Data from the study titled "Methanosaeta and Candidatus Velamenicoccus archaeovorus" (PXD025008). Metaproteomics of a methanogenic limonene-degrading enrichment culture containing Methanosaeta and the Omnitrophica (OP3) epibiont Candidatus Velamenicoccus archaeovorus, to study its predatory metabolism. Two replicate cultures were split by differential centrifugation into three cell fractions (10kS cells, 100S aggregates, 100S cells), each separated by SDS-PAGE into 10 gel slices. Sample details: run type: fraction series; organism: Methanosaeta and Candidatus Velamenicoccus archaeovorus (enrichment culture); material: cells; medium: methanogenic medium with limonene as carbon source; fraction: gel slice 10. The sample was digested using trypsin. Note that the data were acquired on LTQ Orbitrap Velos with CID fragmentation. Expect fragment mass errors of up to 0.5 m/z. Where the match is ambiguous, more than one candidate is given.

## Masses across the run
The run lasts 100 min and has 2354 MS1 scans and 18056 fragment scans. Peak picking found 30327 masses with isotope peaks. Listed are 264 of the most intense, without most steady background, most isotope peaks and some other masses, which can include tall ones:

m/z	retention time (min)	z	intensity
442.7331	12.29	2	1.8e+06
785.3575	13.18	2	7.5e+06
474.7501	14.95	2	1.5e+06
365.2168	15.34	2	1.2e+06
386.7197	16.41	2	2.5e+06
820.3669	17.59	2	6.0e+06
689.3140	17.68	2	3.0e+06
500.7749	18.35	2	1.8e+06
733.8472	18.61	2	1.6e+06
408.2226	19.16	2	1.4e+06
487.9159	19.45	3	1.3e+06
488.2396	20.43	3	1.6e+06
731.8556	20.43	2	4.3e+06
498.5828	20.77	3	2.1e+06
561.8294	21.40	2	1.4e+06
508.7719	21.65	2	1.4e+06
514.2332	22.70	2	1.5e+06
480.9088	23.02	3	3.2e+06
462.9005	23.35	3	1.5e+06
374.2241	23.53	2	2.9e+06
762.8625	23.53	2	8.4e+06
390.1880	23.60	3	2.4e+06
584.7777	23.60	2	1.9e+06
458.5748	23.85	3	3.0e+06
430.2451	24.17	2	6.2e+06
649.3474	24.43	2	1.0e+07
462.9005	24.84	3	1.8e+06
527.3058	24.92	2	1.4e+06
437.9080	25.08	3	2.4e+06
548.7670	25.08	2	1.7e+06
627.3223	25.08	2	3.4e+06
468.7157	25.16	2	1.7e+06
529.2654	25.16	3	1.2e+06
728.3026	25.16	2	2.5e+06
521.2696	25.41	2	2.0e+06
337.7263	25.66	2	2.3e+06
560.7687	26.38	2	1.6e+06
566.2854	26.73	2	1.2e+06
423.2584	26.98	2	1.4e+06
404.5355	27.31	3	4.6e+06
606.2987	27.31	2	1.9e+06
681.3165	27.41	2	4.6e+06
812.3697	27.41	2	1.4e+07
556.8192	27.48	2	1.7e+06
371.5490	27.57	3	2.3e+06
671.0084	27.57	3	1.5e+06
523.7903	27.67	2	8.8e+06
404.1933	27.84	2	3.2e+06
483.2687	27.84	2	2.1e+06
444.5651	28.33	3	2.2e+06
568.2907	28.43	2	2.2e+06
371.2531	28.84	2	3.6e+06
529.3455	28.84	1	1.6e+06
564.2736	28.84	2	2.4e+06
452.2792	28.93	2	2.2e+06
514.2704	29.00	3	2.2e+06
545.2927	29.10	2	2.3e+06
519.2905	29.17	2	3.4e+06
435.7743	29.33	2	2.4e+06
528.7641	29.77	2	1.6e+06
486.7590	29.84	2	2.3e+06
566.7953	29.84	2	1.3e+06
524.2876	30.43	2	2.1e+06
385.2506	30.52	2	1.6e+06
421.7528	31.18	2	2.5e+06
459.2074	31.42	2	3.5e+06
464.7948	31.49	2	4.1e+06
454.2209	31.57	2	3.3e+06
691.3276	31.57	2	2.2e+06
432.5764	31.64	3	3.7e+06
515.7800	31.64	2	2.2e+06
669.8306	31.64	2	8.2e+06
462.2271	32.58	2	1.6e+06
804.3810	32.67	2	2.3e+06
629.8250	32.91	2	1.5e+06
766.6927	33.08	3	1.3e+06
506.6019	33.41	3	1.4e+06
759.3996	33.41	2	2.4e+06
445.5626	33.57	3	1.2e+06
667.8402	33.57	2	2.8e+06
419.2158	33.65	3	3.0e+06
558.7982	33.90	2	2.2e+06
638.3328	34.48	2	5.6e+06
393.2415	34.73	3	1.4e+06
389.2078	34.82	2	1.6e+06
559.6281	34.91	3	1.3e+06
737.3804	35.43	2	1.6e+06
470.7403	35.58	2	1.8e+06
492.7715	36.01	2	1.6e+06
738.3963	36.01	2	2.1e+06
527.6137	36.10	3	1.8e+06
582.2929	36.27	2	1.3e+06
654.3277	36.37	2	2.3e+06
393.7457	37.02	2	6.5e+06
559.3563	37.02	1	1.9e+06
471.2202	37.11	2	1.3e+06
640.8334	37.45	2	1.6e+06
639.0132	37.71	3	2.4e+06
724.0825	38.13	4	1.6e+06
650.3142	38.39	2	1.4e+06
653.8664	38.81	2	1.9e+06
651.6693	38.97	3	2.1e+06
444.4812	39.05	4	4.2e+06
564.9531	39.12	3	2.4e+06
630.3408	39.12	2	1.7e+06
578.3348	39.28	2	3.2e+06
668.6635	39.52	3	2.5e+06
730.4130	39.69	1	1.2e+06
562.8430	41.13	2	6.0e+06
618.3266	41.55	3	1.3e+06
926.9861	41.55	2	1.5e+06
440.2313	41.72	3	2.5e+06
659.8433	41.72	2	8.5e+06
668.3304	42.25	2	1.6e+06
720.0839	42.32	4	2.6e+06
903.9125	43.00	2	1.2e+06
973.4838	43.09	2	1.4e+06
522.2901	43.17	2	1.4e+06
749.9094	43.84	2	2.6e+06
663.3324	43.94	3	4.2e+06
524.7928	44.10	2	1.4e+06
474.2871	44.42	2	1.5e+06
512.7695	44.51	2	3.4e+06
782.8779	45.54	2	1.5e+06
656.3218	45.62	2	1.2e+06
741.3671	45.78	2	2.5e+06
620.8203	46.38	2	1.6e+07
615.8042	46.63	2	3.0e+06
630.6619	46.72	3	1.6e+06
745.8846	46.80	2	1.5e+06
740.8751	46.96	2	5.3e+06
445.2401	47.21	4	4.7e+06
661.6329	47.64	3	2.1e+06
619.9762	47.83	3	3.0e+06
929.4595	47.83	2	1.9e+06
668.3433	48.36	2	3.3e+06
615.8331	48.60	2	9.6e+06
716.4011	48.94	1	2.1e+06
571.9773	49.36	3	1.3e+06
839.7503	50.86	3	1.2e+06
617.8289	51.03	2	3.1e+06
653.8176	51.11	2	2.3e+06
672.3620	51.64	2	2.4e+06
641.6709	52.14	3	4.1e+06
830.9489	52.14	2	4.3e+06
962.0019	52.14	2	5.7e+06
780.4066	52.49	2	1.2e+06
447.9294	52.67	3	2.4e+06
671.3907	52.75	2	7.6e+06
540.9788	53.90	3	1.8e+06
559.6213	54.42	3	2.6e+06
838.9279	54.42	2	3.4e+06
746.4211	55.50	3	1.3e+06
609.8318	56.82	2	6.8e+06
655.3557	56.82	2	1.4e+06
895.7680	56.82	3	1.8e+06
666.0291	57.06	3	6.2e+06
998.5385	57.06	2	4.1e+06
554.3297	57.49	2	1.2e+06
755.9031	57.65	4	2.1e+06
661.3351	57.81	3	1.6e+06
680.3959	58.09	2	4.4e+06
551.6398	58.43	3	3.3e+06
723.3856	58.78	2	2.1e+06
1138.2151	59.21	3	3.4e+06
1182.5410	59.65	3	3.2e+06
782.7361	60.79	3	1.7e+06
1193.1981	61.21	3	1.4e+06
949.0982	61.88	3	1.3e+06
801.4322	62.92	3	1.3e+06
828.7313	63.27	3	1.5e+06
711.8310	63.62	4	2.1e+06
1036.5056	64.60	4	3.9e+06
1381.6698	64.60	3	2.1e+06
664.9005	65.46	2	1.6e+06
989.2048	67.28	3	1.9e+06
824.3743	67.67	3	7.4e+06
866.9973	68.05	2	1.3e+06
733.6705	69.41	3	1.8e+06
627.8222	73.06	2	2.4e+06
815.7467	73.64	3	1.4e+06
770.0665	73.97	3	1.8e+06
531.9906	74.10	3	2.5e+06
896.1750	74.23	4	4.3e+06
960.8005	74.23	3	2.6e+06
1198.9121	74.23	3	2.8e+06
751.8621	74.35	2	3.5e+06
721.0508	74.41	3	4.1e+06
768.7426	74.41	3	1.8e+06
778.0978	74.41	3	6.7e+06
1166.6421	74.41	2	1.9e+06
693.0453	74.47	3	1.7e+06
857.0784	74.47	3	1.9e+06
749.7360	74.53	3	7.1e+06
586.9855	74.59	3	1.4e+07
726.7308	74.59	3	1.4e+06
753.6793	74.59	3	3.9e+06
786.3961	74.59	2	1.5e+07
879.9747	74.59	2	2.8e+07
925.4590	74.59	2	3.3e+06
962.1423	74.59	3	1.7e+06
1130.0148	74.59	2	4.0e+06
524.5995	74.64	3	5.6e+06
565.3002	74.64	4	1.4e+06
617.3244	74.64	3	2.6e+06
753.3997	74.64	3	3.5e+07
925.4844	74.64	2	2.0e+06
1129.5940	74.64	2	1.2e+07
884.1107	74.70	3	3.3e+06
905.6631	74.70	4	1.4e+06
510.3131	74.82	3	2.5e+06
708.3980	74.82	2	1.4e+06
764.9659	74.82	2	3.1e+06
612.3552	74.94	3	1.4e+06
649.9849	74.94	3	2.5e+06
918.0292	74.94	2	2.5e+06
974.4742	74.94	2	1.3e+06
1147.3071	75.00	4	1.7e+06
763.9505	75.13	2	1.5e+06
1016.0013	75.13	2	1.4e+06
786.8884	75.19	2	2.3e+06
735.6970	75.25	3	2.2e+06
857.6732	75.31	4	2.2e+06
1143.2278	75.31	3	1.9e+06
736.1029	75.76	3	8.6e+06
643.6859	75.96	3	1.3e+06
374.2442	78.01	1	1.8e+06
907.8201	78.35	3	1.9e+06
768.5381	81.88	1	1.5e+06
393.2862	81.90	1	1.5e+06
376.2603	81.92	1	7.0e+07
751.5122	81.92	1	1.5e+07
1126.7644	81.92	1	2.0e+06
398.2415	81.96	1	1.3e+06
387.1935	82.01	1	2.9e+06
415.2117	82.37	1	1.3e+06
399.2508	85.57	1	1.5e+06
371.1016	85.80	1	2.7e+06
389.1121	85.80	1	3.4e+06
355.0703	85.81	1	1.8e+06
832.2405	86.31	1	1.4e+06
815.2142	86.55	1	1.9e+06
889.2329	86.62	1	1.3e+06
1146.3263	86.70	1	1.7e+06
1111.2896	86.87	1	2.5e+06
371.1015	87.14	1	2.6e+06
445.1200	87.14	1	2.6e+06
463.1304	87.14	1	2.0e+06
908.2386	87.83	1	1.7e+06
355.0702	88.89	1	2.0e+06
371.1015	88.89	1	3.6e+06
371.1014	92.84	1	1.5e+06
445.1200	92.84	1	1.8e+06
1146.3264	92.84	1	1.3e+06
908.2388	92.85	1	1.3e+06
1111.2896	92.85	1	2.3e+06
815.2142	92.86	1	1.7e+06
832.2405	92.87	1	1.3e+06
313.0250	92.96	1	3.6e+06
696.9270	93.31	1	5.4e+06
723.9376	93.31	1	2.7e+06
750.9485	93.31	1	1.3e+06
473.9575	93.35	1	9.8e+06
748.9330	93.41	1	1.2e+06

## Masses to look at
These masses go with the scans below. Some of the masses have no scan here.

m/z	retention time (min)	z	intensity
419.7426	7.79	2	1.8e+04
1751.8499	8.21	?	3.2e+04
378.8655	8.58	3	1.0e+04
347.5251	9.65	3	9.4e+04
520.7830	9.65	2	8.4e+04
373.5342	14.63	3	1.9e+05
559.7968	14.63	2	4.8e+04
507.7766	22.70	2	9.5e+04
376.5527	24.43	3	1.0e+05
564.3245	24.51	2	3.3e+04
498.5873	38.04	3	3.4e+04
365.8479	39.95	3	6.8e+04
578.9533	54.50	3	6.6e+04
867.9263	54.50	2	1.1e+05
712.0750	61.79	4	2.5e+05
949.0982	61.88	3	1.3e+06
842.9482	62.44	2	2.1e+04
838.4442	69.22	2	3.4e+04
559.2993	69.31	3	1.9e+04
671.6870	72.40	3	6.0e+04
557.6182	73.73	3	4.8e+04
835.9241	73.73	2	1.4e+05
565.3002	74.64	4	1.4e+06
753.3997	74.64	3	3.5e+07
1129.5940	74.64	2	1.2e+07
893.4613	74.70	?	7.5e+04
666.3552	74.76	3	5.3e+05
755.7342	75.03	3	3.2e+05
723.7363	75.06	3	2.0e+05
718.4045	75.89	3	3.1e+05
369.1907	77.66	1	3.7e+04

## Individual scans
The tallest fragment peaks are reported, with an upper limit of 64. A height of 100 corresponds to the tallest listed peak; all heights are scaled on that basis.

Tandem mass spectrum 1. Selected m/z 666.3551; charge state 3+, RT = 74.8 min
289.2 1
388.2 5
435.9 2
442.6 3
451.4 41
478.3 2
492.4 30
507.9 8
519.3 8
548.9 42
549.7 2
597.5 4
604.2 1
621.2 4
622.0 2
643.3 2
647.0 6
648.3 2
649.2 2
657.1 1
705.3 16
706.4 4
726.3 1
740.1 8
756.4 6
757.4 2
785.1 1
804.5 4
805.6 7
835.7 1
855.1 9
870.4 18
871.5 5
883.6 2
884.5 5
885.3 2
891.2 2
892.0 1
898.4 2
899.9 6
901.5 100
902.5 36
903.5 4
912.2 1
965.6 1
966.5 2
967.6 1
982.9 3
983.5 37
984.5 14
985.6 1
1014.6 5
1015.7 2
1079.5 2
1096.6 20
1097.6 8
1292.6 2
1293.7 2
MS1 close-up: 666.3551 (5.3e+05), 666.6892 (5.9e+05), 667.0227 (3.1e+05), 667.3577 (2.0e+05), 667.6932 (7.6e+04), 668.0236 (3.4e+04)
Identified fragments:
901.5	y7
548.9	b10^2
451.4	y7^2
983.5	b9
902.5	y7 M+1
492.4	b9^2
1096.6	b10
870.4	b8
705.3	y5
984.5	b9 M+1
855.1	b15^2
740.1	b13^2
507.9	y8^2
1097.6	b10 M+1
519.3	y4
805.6	b14^2
647.0	b12^2
899.9	y15^2
756.4	b7
871.5	b8 M+1
884.5	y7-17
1014.6	y8
388.2	y3
804.5	y6
706.4	y5 M+1
621.2	y10^2
597.5	b11^2
1015.7	y8 M+1
643.3	b6
1292.6	b12
1079.5	b10-17
435.9	b8^2
885.3	y7-17 M+1
757.4	b7 M+1
1293.7	b12 M+1
289.2	y2
Best match: VVEEDAINILPVWMVNR
Confidence: 99%

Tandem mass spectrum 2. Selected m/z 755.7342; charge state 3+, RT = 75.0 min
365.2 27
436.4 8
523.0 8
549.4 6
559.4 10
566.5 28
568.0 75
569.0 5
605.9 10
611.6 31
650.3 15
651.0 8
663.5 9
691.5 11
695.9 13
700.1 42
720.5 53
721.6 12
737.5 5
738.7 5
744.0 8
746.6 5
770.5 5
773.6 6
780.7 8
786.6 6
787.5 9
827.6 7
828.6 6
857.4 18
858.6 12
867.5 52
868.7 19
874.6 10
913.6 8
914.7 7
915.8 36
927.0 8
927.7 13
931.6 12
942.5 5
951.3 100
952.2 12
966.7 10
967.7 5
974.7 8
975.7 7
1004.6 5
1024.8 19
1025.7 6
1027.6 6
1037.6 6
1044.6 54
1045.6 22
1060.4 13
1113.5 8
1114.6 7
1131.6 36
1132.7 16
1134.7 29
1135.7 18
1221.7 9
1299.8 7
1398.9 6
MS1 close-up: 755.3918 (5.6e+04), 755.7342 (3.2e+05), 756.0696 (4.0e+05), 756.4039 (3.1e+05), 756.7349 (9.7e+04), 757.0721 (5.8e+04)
Identified fragments:
951.3	b19^2
568.0	y11^2
1044.6	b10
720.5	y7
867.5	y8
700.1	b14^2
1131.6	b11
915.8	b18^2
611.6	y12^2
1134.7	y11
566.5	b11^2
365.2	y3
1045.6	b10 M+1
1024.8	b20^2
868.7	y8 M+1
857.4	b8-17
1135.7	y11 M+1
1132.7	b11 M+1
650.3	b13^2
1060.4	b21^2
931.6	b9
858.6	b8-17 M+1
721.6	y7 M+1
559.4	b5
605.9	b12-18^2
966.7	y9
874.6	b8
787.5	b7 or y16-18^2
663.5	y6
1221.7	y12
436.4	y4
913.6	b9-18
1299.8	b13
773.6	b15^2
1037.6	y10
549.4	y5
1398.9	b14
770.5	b7-17
967.7	y9 M+1
Best match: NPYALDLSGISPAVFGNIAFAK
Confidence: 99%

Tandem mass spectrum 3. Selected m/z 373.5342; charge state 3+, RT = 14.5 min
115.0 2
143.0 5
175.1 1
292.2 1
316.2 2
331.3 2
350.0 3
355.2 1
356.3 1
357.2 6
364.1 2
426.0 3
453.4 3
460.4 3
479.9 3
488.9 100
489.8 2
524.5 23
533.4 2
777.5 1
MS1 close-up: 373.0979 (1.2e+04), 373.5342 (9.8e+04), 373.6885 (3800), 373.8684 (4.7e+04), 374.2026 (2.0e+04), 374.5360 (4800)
Identified fragments:
488.9	y9^2
524.5	y10^2
143.0	b2
479.9	y9-18^2
460.4	y4
350.0	y10^3
331.3	y3
Best match: AAAKEGMELAK
Confidence: 99%

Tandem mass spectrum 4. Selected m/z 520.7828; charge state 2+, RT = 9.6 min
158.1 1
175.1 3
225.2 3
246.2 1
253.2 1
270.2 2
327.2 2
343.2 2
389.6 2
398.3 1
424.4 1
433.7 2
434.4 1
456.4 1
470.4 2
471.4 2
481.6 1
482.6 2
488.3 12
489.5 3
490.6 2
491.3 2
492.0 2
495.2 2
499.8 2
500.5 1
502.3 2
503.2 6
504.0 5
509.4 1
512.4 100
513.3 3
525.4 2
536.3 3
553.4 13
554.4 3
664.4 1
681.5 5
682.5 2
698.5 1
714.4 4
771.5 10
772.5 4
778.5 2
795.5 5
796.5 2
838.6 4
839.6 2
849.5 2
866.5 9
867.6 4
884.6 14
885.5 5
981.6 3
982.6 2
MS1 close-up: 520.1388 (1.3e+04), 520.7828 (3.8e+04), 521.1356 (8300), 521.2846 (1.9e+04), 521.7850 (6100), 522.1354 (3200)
Identified fragments:
884.6	y8
553.4	b5
488.3	y4
771.5	y7
866.5	b8
795.5	b7
681.5	b6
885.5	y8 M+1
867.6	b8 M+1
838.6	a8
714.4	y6
772.5	y7 M+1
554.4	b5 M+1
489.5	y4 M+1
175.1	y1
536.3	b5-17
270.2	b2
796.5	b7 M+1
327.2	b3
682.5	b6 M+1
Best match: RLGPEQNAR
Confidence: 99%

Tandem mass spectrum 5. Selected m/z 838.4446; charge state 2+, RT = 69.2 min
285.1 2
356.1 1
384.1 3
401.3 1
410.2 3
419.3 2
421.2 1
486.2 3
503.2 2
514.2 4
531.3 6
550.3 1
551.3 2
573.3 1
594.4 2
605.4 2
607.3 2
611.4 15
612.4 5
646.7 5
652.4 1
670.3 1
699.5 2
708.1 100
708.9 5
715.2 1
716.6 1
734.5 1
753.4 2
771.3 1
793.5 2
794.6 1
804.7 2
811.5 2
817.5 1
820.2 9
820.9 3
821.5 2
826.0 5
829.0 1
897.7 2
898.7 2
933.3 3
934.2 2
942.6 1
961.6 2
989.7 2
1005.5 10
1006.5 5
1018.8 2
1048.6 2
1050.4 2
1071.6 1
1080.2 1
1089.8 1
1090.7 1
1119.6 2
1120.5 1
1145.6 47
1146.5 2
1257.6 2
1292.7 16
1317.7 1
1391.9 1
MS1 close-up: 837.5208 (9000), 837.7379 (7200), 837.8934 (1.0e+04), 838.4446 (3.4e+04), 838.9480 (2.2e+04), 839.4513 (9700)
Identified fragments:
1145.6	y10
1292.7	y11
611.4	b6-17
531.3	b5
646.7	y11^2
612.4	b6-17 M+1
514.2	b5-17
384.1	b4
503.2	a5
1146.5	y10 M+1
Best match: GINVFPSQVESVLMR
Confidence: 99%

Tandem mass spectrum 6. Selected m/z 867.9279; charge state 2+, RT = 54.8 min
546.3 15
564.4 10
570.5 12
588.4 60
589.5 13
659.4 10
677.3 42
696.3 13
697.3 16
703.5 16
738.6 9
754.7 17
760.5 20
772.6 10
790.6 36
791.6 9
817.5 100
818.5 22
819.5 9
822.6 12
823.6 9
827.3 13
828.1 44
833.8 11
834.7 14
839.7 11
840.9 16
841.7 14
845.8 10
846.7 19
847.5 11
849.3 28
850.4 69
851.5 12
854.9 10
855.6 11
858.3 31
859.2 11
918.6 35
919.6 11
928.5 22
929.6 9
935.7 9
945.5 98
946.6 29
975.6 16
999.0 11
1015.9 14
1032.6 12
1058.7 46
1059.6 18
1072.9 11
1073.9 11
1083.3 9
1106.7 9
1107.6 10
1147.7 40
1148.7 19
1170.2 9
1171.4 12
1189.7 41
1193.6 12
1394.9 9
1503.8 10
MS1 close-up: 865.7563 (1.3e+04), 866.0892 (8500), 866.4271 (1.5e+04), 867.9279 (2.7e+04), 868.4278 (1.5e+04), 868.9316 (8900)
Identified fragments:
817.5	y9
945.5	y10
588.4	y6
1058.7	y11
677.3	b6
1189.7	y12
1147.7	b11
790.6	b7
918.6	b8
946.6	y10 M+1
928.5	y10-17
818.5	y9 M+1
760.5	y8
1148.7	b11 M+1
1059.6	y11 M+1
703.5	y7
975.6	b9
546.3	b5
589.5	y6 M+1
1032.6	b10
919.6	b8 M+1
1503.8	b15
772.6	b7-18
659.4	b6-18
929.6	y10-17 M+1
791.6	b7 M+1
Best match: IIDGFMIQGGDPTGTGR
Confidence: 99%

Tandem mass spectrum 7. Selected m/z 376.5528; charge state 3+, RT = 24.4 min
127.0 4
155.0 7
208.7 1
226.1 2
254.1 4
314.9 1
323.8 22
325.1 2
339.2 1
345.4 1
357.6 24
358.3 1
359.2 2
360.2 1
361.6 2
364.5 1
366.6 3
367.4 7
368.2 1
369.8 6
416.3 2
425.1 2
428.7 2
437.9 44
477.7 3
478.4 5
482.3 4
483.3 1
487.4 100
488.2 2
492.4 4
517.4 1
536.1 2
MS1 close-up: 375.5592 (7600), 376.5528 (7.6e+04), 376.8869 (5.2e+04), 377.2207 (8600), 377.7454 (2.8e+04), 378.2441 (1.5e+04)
Identified fragments:
487.4	y8^2
437.9	y7^2
357.6	y9^3
323.8	y5^2
367.4	b4
155.0	b2
127.0	a2
482.3	b5
254.1	b3
226.1	a3
416.3	y3
368.2	b4 M+1
483.3	b5 M+1
Best match: GPVLDTEIRK
Confidence: 99%

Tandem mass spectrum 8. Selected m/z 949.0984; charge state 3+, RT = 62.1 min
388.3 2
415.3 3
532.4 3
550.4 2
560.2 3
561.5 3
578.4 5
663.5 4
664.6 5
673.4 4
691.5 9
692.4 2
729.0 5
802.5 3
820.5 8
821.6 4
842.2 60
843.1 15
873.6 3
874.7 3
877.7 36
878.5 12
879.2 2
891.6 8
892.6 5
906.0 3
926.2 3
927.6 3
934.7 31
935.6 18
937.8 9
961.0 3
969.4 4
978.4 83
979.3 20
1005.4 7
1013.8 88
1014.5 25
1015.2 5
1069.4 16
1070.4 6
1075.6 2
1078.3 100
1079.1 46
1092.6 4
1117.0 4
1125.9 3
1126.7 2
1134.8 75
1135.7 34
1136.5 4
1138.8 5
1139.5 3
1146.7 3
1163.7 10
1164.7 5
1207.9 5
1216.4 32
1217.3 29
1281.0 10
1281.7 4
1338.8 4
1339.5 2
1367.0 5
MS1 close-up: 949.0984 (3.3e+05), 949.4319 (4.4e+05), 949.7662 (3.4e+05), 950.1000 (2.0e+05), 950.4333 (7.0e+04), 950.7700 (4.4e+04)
Identified fragments:
1078.3	y18^2
1013.8	y17^2
978.4	y16^2
1134.8	y19^2
842.2	y13^2
877.7	y14^2
1216.4	y20^2
934.7	y15^2
1069.4	b19^2 or y18-18^2
1163.7	b11
1281.0	y21^2
691.5	b6
820.5	b7
891.6	b8
729.0	y11^2
1164.7	b11 M+1
578.4	b5
892.6	b8 M+1
1092.6	b10
821.6	b7 M+1
673.4	b6-18
663.5	a6
802.5	b7-18
415.3	b4
927.6	y7
873.6	b8-18
1146.7	b11-17
1075.6	b10-17
550.4	a5
Best match: LGDEYLEASNAPEEERDFAEYELR
Confidence: 99%

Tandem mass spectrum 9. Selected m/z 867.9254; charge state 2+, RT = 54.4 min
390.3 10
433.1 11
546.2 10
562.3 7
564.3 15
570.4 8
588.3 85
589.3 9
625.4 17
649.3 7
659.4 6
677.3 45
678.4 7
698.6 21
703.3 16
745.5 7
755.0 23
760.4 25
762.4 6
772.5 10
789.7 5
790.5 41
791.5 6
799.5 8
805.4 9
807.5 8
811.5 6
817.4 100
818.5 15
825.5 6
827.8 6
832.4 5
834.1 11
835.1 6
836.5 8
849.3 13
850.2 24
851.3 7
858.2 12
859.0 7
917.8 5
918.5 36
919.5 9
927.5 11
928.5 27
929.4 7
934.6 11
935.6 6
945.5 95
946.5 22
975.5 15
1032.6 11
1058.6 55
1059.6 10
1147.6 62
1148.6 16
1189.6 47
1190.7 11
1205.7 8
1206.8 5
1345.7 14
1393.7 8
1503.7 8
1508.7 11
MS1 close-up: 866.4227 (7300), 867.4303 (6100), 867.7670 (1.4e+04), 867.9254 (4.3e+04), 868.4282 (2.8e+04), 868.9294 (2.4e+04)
The same precursor as scan 6 and at about the same time. Recurring here: that scan's b15, y6, y7, y8, y9, y10, y11 and y12.
Identified fragments:
817.4	y9
945.5	y10
588.3	y6
1147.6	b11
1058.6	y11
1189.6	y12
677.3	b6
790.5	b7
918.5	b8
928.5	y10-17
760.4	y8
755.0	y15^2
946.5	y10 M+1
703.3	y7
1148.6	b11 M+1
975.5	b9
818.5	y9 M+1
1345.7	b13
1190.7	y12 M+1
1032.6	b10
927.5	y10-18
1508.7	y15
772.5	b7-18
1059.6	y11 M+1
546.2	b5
390.3	y4
919.5	b8 M+1
589.3	y6 M+1
1393.7	y14
799.5	y9-18
1503.7	b15
570.4	y6-18
929.4	y10-17 M+1
649.3	a6
678.4	b6 M+1
659.4	b6-18
762.4	a7
811.5	y16^2
791.5	b7 M+1
Best match: IIDGFMIQGGDPTGTGR
Confidence: 99%

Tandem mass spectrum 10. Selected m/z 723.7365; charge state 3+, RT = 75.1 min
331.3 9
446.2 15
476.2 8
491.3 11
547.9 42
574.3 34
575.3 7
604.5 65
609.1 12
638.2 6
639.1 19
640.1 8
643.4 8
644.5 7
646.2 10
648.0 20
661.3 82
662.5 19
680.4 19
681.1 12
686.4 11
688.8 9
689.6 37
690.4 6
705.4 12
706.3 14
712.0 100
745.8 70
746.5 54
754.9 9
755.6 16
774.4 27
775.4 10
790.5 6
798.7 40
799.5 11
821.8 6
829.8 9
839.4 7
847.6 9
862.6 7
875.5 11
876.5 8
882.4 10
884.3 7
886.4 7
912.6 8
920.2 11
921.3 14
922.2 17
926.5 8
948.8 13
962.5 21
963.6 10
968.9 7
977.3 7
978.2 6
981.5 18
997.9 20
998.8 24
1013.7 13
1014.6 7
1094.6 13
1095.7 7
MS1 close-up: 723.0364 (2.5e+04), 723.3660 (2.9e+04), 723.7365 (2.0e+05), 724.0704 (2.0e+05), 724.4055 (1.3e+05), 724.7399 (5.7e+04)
Identified fragments:
661.3	y6
745.8	b14-18^2
604.5	b11^2
547.9	b10^2
798.7	b15^2
689.6	b13-18^2
574.3	y5
774.4	y7
962.5	y9
648.0	b12^2
639.1	b12-18^2
662.5	y6 M+1
981.5	b9
446.2	y4
921.3	y17^2
948.8	b18^2
1094.6	b10
686.4	b6
920.2	b17^2
875.5	y8
775.4	y7 M+1
882.4	b8
331.3	y3 or y6^2
754.9	b14^2
847.6	y16^2
476.2	b4
876.5	y8 M+1
862.6	b16^2
575.3	y5 M+1
1095.7	b10 M+1
Best match: SQIM(ox)PLPVVLLSTISQDGVR
Confidence: 99%

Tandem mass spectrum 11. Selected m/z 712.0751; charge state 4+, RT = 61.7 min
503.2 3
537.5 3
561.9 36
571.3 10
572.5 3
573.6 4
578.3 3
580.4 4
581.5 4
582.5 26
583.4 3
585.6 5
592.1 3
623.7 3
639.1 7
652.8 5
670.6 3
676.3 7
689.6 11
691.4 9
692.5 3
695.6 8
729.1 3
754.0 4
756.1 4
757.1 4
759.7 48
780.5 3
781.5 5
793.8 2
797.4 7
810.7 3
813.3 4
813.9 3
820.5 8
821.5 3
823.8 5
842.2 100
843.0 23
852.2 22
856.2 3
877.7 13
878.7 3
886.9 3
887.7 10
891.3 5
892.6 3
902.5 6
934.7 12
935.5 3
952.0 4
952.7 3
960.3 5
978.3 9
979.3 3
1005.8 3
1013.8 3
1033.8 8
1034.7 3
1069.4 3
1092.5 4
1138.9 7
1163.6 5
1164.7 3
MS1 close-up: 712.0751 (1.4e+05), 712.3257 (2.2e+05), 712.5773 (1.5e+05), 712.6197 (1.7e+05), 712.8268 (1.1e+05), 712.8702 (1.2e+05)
The same neutral mass as scan 8, in a different charge state and at about the same time. The peaks in common include that scan's b6, b7, b10, b11, y13^2, y14^2, y15^2 and y16^2.
Identified fragments:
842.2	y13^2
759.7	b14^2
561.9	y13^3
582.5	b11^2
877.7	y14^2
934.7	y15^2
978.3	y16^2
691.4	b6
820.5	b7
1033.8	b18^2
1163.6	b11
580.4	y4
1092.5	b10
1164.7	b11 M+1
780.5	y6
821.5	b7 M+1
578.3	b5
Best match: LGDEYLEASNAPEEERDFAEYELR
Confidence: 99%

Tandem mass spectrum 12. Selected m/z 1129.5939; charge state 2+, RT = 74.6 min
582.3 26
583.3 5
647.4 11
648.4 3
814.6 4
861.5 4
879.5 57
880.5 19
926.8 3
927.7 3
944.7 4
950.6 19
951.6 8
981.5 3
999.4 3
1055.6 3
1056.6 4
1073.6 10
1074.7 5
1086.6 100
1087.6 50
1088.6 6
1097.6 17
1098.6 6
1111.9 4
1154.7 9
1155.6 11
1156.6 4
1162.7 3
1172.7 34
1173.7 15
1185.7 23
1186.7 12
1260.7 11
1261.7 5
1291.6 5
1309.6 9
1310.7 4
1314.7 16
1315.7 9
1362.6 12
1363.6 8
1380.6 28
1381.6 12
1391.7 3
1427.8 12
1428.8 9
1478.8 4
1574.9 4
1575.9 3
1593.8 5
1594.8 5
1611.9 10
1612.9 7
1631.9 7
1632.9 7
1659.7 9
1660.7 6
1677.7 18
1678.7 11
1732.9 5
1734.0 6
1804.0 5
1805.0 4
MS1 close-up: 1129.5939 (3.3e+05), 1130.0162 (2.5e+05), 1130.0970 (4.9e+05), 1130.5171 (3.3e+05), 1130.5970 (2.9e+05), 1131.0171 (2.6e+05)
Identified fragments:
1086.6	y9
1087.6	y9 M+1
1172.7	b12
1185.7	y10
1314.7	y11
1173.7	b12 M+1
1427.8	y12
1186.7	y10 M+1
1155.6	b12-17
647.4	y5
1611.9	b16
1073.6	b11
1154.7	b12-18
1428.8	y12 M+1
1315.7	y11 M+1
1612.9	b16 M+1
1631.9	y14
1632.9	y14 M+1
1734.0	y15 M+1
1074.7	b11 M+1
1732.9	y15
1593.8	b16-18
1804.0	y16
1156.6	b12-17 M+1
1805.0	y16 M+1
1056.6	b11-17
944.7	b10
1574.9	y13
814.6	b9-17
861.5	y7
648.4	y5 M+1
1055.6	b11-18
1575.9	y13 M+1
Best match: GIANVATGFLEVPQTIGQEWK
Confidence: 99%

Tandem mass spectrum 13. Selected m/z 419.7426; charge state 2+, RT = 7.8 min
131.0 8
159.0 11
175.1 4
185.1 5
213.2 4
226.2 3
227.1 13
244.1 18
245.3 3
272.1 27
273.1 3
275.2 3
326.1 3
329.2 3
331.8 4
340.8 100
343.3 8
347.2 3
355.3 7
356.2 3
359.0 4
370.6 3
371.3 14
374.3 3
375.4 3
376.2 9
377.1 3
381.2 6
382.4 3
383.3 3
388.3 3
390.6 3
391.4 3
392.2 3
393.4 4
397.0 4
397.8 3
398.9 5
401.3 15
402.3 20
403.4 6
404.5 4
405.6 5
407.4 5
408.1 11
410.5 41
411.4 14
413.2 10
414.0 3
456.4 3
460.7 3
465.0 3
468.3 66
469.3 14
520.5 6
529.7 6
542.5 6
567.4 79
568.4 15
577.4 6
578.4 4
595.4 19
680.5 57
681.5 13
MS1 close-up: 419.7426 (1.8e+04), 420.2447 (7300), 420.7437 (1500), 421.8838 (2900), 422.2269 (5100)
Identified fragments:
340.8	y6^2
567.4	y5
468.3	y4
680.5	y6
410.5	p-18^2
272.1	b3
595.4	b6
244.1	y2 or a3
568.4	y5 M+1
371.3	b4
469.3	y4 M+1
681.5	y6 M+1
227.1	y2-17
159.0	b2
376.2	y7^2
131.0	a2
381.2	y3
577.4	b6-18
Best match: SALVSHPK
Confidence: 99%

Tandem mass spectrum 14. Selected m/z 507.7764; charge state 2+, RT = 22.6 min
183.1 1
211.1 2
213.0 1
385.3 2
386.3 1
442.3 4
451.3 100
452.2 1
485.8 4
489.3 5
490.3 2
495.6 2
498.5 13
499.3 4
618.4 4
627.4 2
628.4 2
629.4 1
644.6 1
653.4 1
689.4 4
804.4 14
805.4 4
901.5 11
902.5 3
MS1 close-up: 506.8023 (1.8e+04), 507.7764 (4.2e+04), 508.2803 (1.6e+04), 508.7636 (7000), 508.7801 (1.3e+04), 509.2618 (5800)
Identified fragments:
451.3	y9^2
804.4	y8
498.5	p-18^2
901.5	y9
489.3	y5
442.3	y9-18^2
805.4	y8 M+1
689.4	y7
618.4	y6
902.5	y9 M+1
490.3	y5 M+1
Best match: IPDAEAATVK
Confidence: 99%

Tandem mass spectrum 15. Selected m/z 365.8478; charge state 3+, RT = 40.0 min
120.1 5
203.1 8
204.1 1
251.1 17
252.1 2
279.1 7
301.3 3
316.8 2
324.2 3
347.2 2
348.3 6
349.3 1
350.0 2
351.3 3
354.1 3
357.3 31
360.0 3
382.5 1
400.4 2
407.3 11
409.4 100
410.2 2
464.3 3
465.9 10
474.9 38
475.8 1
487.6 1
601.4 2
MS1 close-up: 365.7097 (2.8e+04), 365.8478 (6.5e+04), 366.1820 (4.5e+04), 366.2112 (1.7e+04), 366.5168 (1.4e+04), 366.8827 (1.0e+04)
Identified fragments:
409.4	y7^2
474.9	y8^2
251.1	a2
465.9	y8-18^2
279.1	b2
348.3	b3-18
360.0	p-18^3
301.3	y5^2
464.3	y4
351.3	y3
400.4	y7-18^2
316.8	b5^2
601.4	y5
Best match: FMSEHLFGK
Confidence: 99%

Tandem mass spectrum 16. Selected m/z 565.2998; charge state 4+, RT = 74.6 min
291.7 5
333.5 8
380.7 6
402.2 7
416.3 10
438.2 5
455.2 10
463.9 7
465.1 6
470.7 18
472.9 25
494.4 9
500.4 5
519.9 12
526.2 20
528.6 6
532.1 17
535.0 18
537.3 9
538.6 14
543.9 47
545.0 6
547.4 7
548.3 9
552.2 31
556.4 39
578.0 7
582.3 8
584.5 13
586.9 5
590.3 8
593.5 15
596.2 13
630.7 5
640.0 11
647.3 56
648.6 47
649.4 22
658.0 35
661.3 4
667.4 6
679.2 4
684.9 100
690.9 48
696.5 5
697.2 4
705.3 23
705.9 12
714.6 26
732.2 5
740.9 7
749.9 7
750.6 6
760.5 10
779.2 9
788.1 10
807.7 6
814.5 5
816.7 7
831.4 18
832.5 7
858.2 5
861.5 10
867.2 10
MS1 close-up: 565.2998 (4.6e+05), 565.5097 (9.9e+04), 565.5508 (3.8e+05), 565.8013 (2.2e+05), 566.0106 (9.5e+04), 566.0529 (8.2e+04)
Identified fragments:
647.3	y5
543.9	y9^2
658.0	y11^2
714.6	y12^2
472.9	b10^2
526.2	b6
831.4	b9
593.5	y10^2
867.2	y15^2
788.1	y13^2
455.2	b5
861.5	y7
760.5	y6
537.3	b11^2
590.3	y4
749.9	b15^2
832.5	b9 M+1
667.4	b8-17
814.5	b9-17
586.9	b12^2
438.2	b5-17
Best match: GIANVATGFLEVPQTIGQEWK
Confidence: 99%

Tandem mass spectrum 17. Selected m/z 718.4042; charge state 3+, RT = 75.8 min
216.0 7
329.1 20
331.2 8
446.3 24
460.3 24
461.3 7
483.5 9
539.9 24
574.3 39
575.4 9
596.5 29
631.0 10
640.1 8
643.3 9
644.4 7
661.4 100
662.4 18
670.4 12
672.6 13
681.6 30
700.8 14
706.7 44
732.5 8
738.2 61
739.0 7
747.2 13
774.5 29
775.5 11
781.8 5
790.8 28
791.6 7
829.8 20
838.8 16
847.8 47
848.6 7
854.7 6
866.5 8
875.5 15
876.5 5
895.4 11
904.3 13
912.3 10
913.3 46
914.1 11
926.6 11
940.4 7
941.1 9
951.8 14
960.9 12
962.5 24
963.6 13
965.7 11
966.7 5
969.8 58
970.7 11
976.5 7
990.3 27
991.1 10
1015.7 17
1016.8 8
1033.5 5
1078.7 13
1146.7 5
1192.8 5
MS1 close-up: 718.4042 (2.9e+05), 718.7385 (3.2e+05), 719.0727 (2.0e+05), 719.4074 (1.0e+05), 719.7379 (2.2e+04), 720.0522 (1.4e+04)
Against scan 10, the neutral mass is about 16.00 Da lighter. The peaks in common include scan 10's y4, y5, y6, y7, y8, y9 and y16^2. Moved by the same mass: scan 10's b4 to 460.3, b6 to 670.4, b8 to 866.5, b9 to 965.7, b10 to 1078.7.
Identified fragments:
661.4	y6
738.2	b14-18^2
969.8	y18^2
847.8	y16^2
913.3	y17^2
574.3	y5
681.6	b13-18^2
596.5	b11^2
774.5	y7
990.3	b19^2
539.9	b10^2
460.3	b4
446.3	y4
962.5	y9
329.1	b3
662.4	y6 M+1
875.5	y8
1078.7	b10
747.2	b14^2
963.6	y9 M+1
670.4	b6
775.5	y7 M+1
965.7	b9
631.0	b12-18^2
912.3	b17^2
643.3	y6-18
483.5	b9^2
575.4	y5 M+1
331.2	y3
866.5	b8
640.1	b12^2
216.0	b2
940.4	b18^2
461.3	b4 M+1
854.7	b16^2
1033.5	y19^2
876.5	y8 M+1
966.7	b9 M+1
Best match: SQIMPLPVVLLSTISQDGVR
Confidence: 99%

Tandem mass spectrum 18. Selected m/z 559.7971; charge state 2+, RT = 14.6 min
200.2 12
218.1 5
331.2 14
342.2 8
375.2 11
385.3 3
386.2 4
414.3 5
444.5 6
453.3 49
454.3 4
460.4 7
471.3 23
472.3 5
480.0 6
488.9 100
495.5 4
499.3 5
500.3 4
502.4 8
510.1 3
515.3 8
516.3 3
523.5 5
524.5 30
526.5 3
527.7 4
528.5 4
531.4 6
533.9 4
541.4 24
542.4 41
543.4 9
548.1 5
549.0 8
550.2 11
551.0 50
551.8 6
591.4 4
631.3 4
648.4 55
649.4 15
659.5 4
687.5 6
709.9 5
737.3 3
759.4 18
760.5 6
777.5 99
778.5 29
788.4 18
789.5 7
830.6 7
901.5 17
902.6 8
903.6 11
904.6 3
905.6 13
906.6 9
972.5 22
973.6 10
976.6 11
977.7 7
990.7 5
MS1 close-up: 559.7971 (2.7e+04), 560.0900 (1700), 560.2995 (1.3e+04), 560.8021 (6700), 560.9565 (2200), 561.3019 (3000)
The same neutral mass as scan 3, in a different charge state and at about the same time. Recurring here: scan 3's y3, y4, y9^2 and y10^2.
Identified fragments:
488.9	y9^2
777.5	y7
648.4	y6
551.0	p-18^2
453.3	y8^2 or b5-18
524.5	y10^2
778.5	y7 M+1
471.3	b5
972.5	b10
788.4	b8
759.4	y7-18
901.5	b9
649.4	y6 M+1
331.2	y3
905.6	y8
200.2	y2-18
976.6	y9
973.6	b10 M+1
906.6	y8 M+1
515.3	y10-18^2
342.2	b4
902.6	b9 M+1
460.4	y4
789.5	b8 M+1
977.7	y9 M+1
218.1	y2
472.3	b5 M+1
591.4	y5
659.5	b7
Best match: AAAKEGMELAK
Confidence: 99%

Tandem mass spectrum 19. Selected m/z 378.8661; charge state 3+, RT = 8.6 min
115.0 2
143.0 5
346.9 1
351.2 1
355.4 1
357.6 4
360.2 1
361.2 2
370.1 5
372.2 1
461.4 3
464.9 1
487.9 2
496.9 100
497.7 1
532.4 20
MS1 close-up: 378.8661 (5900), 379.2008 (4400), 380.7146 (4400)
Compared with scan 3, the neutral mass is about 16.00 Da heavier. Shared peaks include that scan's b2. Moved by the same mass, divided by the ion's charge: that scan's y9^2 to 496.9, y10^2 to 532.4.
Identified fragments:
496.9	y9^2
532.4	y10^2
143.0	b2
461.4	y8^2
487.9	y9-18^2
Best match: AAAKEGM(ox)ELAK
Confidence: 90%

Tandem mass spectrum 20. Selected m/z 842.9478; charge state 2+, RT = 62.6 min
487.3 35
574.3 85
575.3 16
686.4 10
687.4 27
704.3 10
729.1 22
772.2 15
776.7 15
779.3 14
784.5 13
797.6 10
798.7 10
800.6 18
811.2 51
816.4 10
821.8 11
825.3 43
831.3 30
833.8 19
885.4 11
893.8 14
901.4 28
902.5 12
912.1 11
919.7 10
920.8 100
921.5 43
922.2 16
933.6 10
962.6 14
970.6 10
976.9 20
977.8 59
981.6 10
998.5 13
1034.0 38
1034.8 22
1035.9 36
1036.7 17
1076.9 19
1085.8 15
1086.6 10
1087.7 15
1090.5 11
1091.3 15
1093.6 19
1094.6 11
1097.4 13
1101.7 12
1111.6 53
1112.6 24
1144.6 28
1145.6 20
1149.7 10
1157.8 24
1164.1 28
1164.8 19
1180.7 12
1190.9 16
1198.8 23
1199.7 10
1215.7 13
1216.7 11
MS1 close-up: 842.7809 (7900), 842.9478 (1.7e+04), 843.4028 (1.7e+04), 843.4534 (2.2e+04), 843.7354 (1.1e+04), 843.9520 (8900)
Identified fragments:
574.3	y6
1111.6	b10
487.3	y5
1144.6	y11
901.4	y9
687.4	y7
1112.6	b10 M+1
729.1	y14^2
1145.6	y11 M+1
1093.6	b10-18
800.6	y8
575.3	y6 M+1
1087.7	y10
784.5	b7
998.5	b9
1215.7	y12
1180.7	b11-18
902.5	y9 M+1
1216.7	y12 M+1
885.4	b8
Best match: EVLQAGWTLISPADGK
Confidence: 99%

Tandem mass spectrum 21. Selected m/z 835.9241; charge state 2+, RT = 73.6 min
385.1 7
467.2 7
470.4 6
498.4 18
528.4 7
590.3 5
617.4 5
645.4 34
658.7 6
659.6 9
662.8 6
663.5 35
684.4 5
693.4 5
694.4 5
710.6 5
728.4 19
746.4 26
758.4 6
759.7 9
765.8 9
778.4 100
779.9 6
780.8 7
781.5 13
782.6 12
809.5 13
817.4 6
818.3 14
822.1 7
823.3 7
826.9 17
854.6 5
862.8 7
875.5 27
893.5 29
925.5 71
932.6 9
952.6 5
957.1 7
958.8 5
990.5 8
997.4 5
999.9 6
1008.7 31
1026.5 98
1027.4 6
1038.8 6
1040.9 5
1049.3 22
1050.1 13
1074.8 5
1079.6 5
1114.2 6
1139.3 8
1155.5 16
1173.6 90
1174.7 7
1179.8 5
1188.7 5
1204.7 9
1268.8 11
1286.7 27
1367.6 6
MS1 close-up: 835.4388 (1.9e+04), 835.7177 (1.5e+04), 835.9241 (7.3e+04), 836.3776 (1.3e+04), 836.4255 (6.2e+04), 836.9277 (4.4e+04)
Identified fragments:
778.4	y6
1026.5	y8
1173.6	y9
925.5	y7
663.5	y5
645.4	b6
1008.7	b9
893.5	b8
875.5	b8-18
1286.7	y10
746.4	b7
728.4	b7-18
498.4	b5
826.9	p-18^2
1155.5	y9-18
1204.7	b11
990.5	b9-18
1174.7	y9 M+1
467.2	y3
385.1	b4
470.4	a5
1027.4	y8 M+1
693.4	y11^2
617.4	a6
Best match: ADVVLFTFDPVYER
Confidence: 99%

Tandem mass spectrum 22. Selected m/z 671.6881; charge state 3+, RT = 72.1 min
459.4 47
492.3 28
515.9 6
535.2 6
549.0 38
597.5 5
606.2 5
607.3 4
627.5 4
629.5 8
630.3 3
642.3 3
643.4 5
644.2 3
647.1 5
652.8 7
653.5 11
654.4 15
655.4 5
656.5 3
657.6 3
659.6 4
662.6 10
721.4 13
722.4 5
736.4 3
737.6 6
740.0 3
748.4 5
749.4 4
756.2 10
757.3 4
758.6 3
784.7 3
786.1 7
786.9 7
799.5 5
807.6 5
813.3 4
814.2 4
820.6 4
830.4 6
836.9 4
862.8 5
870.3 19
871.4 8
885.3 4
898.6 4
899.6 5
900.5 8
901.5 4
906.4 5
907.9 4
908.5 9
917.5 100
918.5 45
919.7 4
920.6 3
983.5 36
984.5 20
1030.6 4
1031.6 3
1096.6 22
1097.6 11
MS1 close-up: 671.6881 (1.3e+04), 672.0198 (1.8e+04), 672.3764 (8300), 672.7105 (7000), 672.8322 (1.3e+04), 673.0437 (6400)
Relative to scan 1, the neutral mass is about 16.00 Da heavier. The peaks in common include scan 1's b6, b7, b8, b9, b9^2, b10 and b10^2. Shifted by that mass, divided by the ion's charge: scan 1's y4 to 535.2, y5 to 721.4, y7 to 917.5, y7^2 to 459.4, y8 to 1030.6.
Identified fragments:
917.5	y7
459.4	y7^2
918.5	y7 M+1
549.0	b10^2
983.5	b9
492.3	b9^2
1096.6	b10
984.5	b9 M+1
870.3	b8
721.4	y5
1097.6	b10 M+1
756.2	b7
629.5	y10^2
900.5	y7-17
871.4	b8 M+1
535.2	y4
722.4	y5 M+1
643.4	b6
757.3	b7 M+1
901.5	y7-17 M+1
1030.6	y8
Best match: VVEEDAINILPVWM(ox)VNR
Confidence: 99%

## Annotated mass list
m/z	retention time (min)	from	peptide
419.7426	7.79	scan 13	SALVSHPK
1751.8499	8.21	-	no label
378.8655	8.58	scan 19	AAAKEGM(ox)ELAK
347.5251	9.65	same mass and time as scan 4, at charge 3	RLGPEQNAR
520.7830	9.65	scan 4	RLGPEQNAR
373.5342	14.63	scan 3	AAAKEGMELAK
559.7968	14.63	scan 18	AAAKEGMELAK
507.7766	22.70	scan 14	IPDAEAATVK
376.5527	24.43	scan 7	GPVLDTEIRK
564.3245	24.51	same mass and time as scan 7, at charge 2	GPVLDTEIRK
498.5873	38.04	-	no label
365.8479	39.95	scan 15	FMSEHLFGK
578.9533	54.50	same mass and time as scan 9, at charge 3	IIDGFMIQGGDPTGTGR
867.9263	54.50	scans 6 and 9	IIDGFMIQGGDPTGTGR
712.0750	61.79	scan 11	LGDEYLEASNAPEEERDFAEYELR
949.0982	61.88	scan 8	LGDEYLEASNAPEEERDFAEYELR
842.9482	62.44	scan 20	EVLQAGWTLISPADGK
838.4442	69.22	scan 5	GINVFPSQVESVLMR
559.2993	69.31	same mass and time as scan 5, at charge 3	GINVFPSQVESVLMR
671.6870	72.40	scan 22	VVEEDAINILPVWM(ox)VNR
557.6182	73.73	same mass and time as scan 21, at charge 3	ADVVLFTFDPVYER
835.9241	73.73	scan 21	ADVVLFTFDPVYER
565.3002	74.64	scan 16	GIANVATGFLEVPQTIGQEWK
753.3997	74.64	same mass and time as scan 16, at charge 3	GIANVATGFLEVPQTIGQEWK
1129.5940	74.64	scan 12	GIANVATGFLEVPQTIGQEWK
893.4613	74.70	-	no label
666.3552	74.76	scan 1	VVEEDAINILPVWMVNR
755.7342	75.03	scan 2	NPYALDLSGISPAVFGNIAFAK
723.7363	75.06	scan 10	SQIM(ox)PLPVVLLSTISQDGVR
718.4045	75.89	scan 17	SQIMPLPVVLLSTISQDGVR
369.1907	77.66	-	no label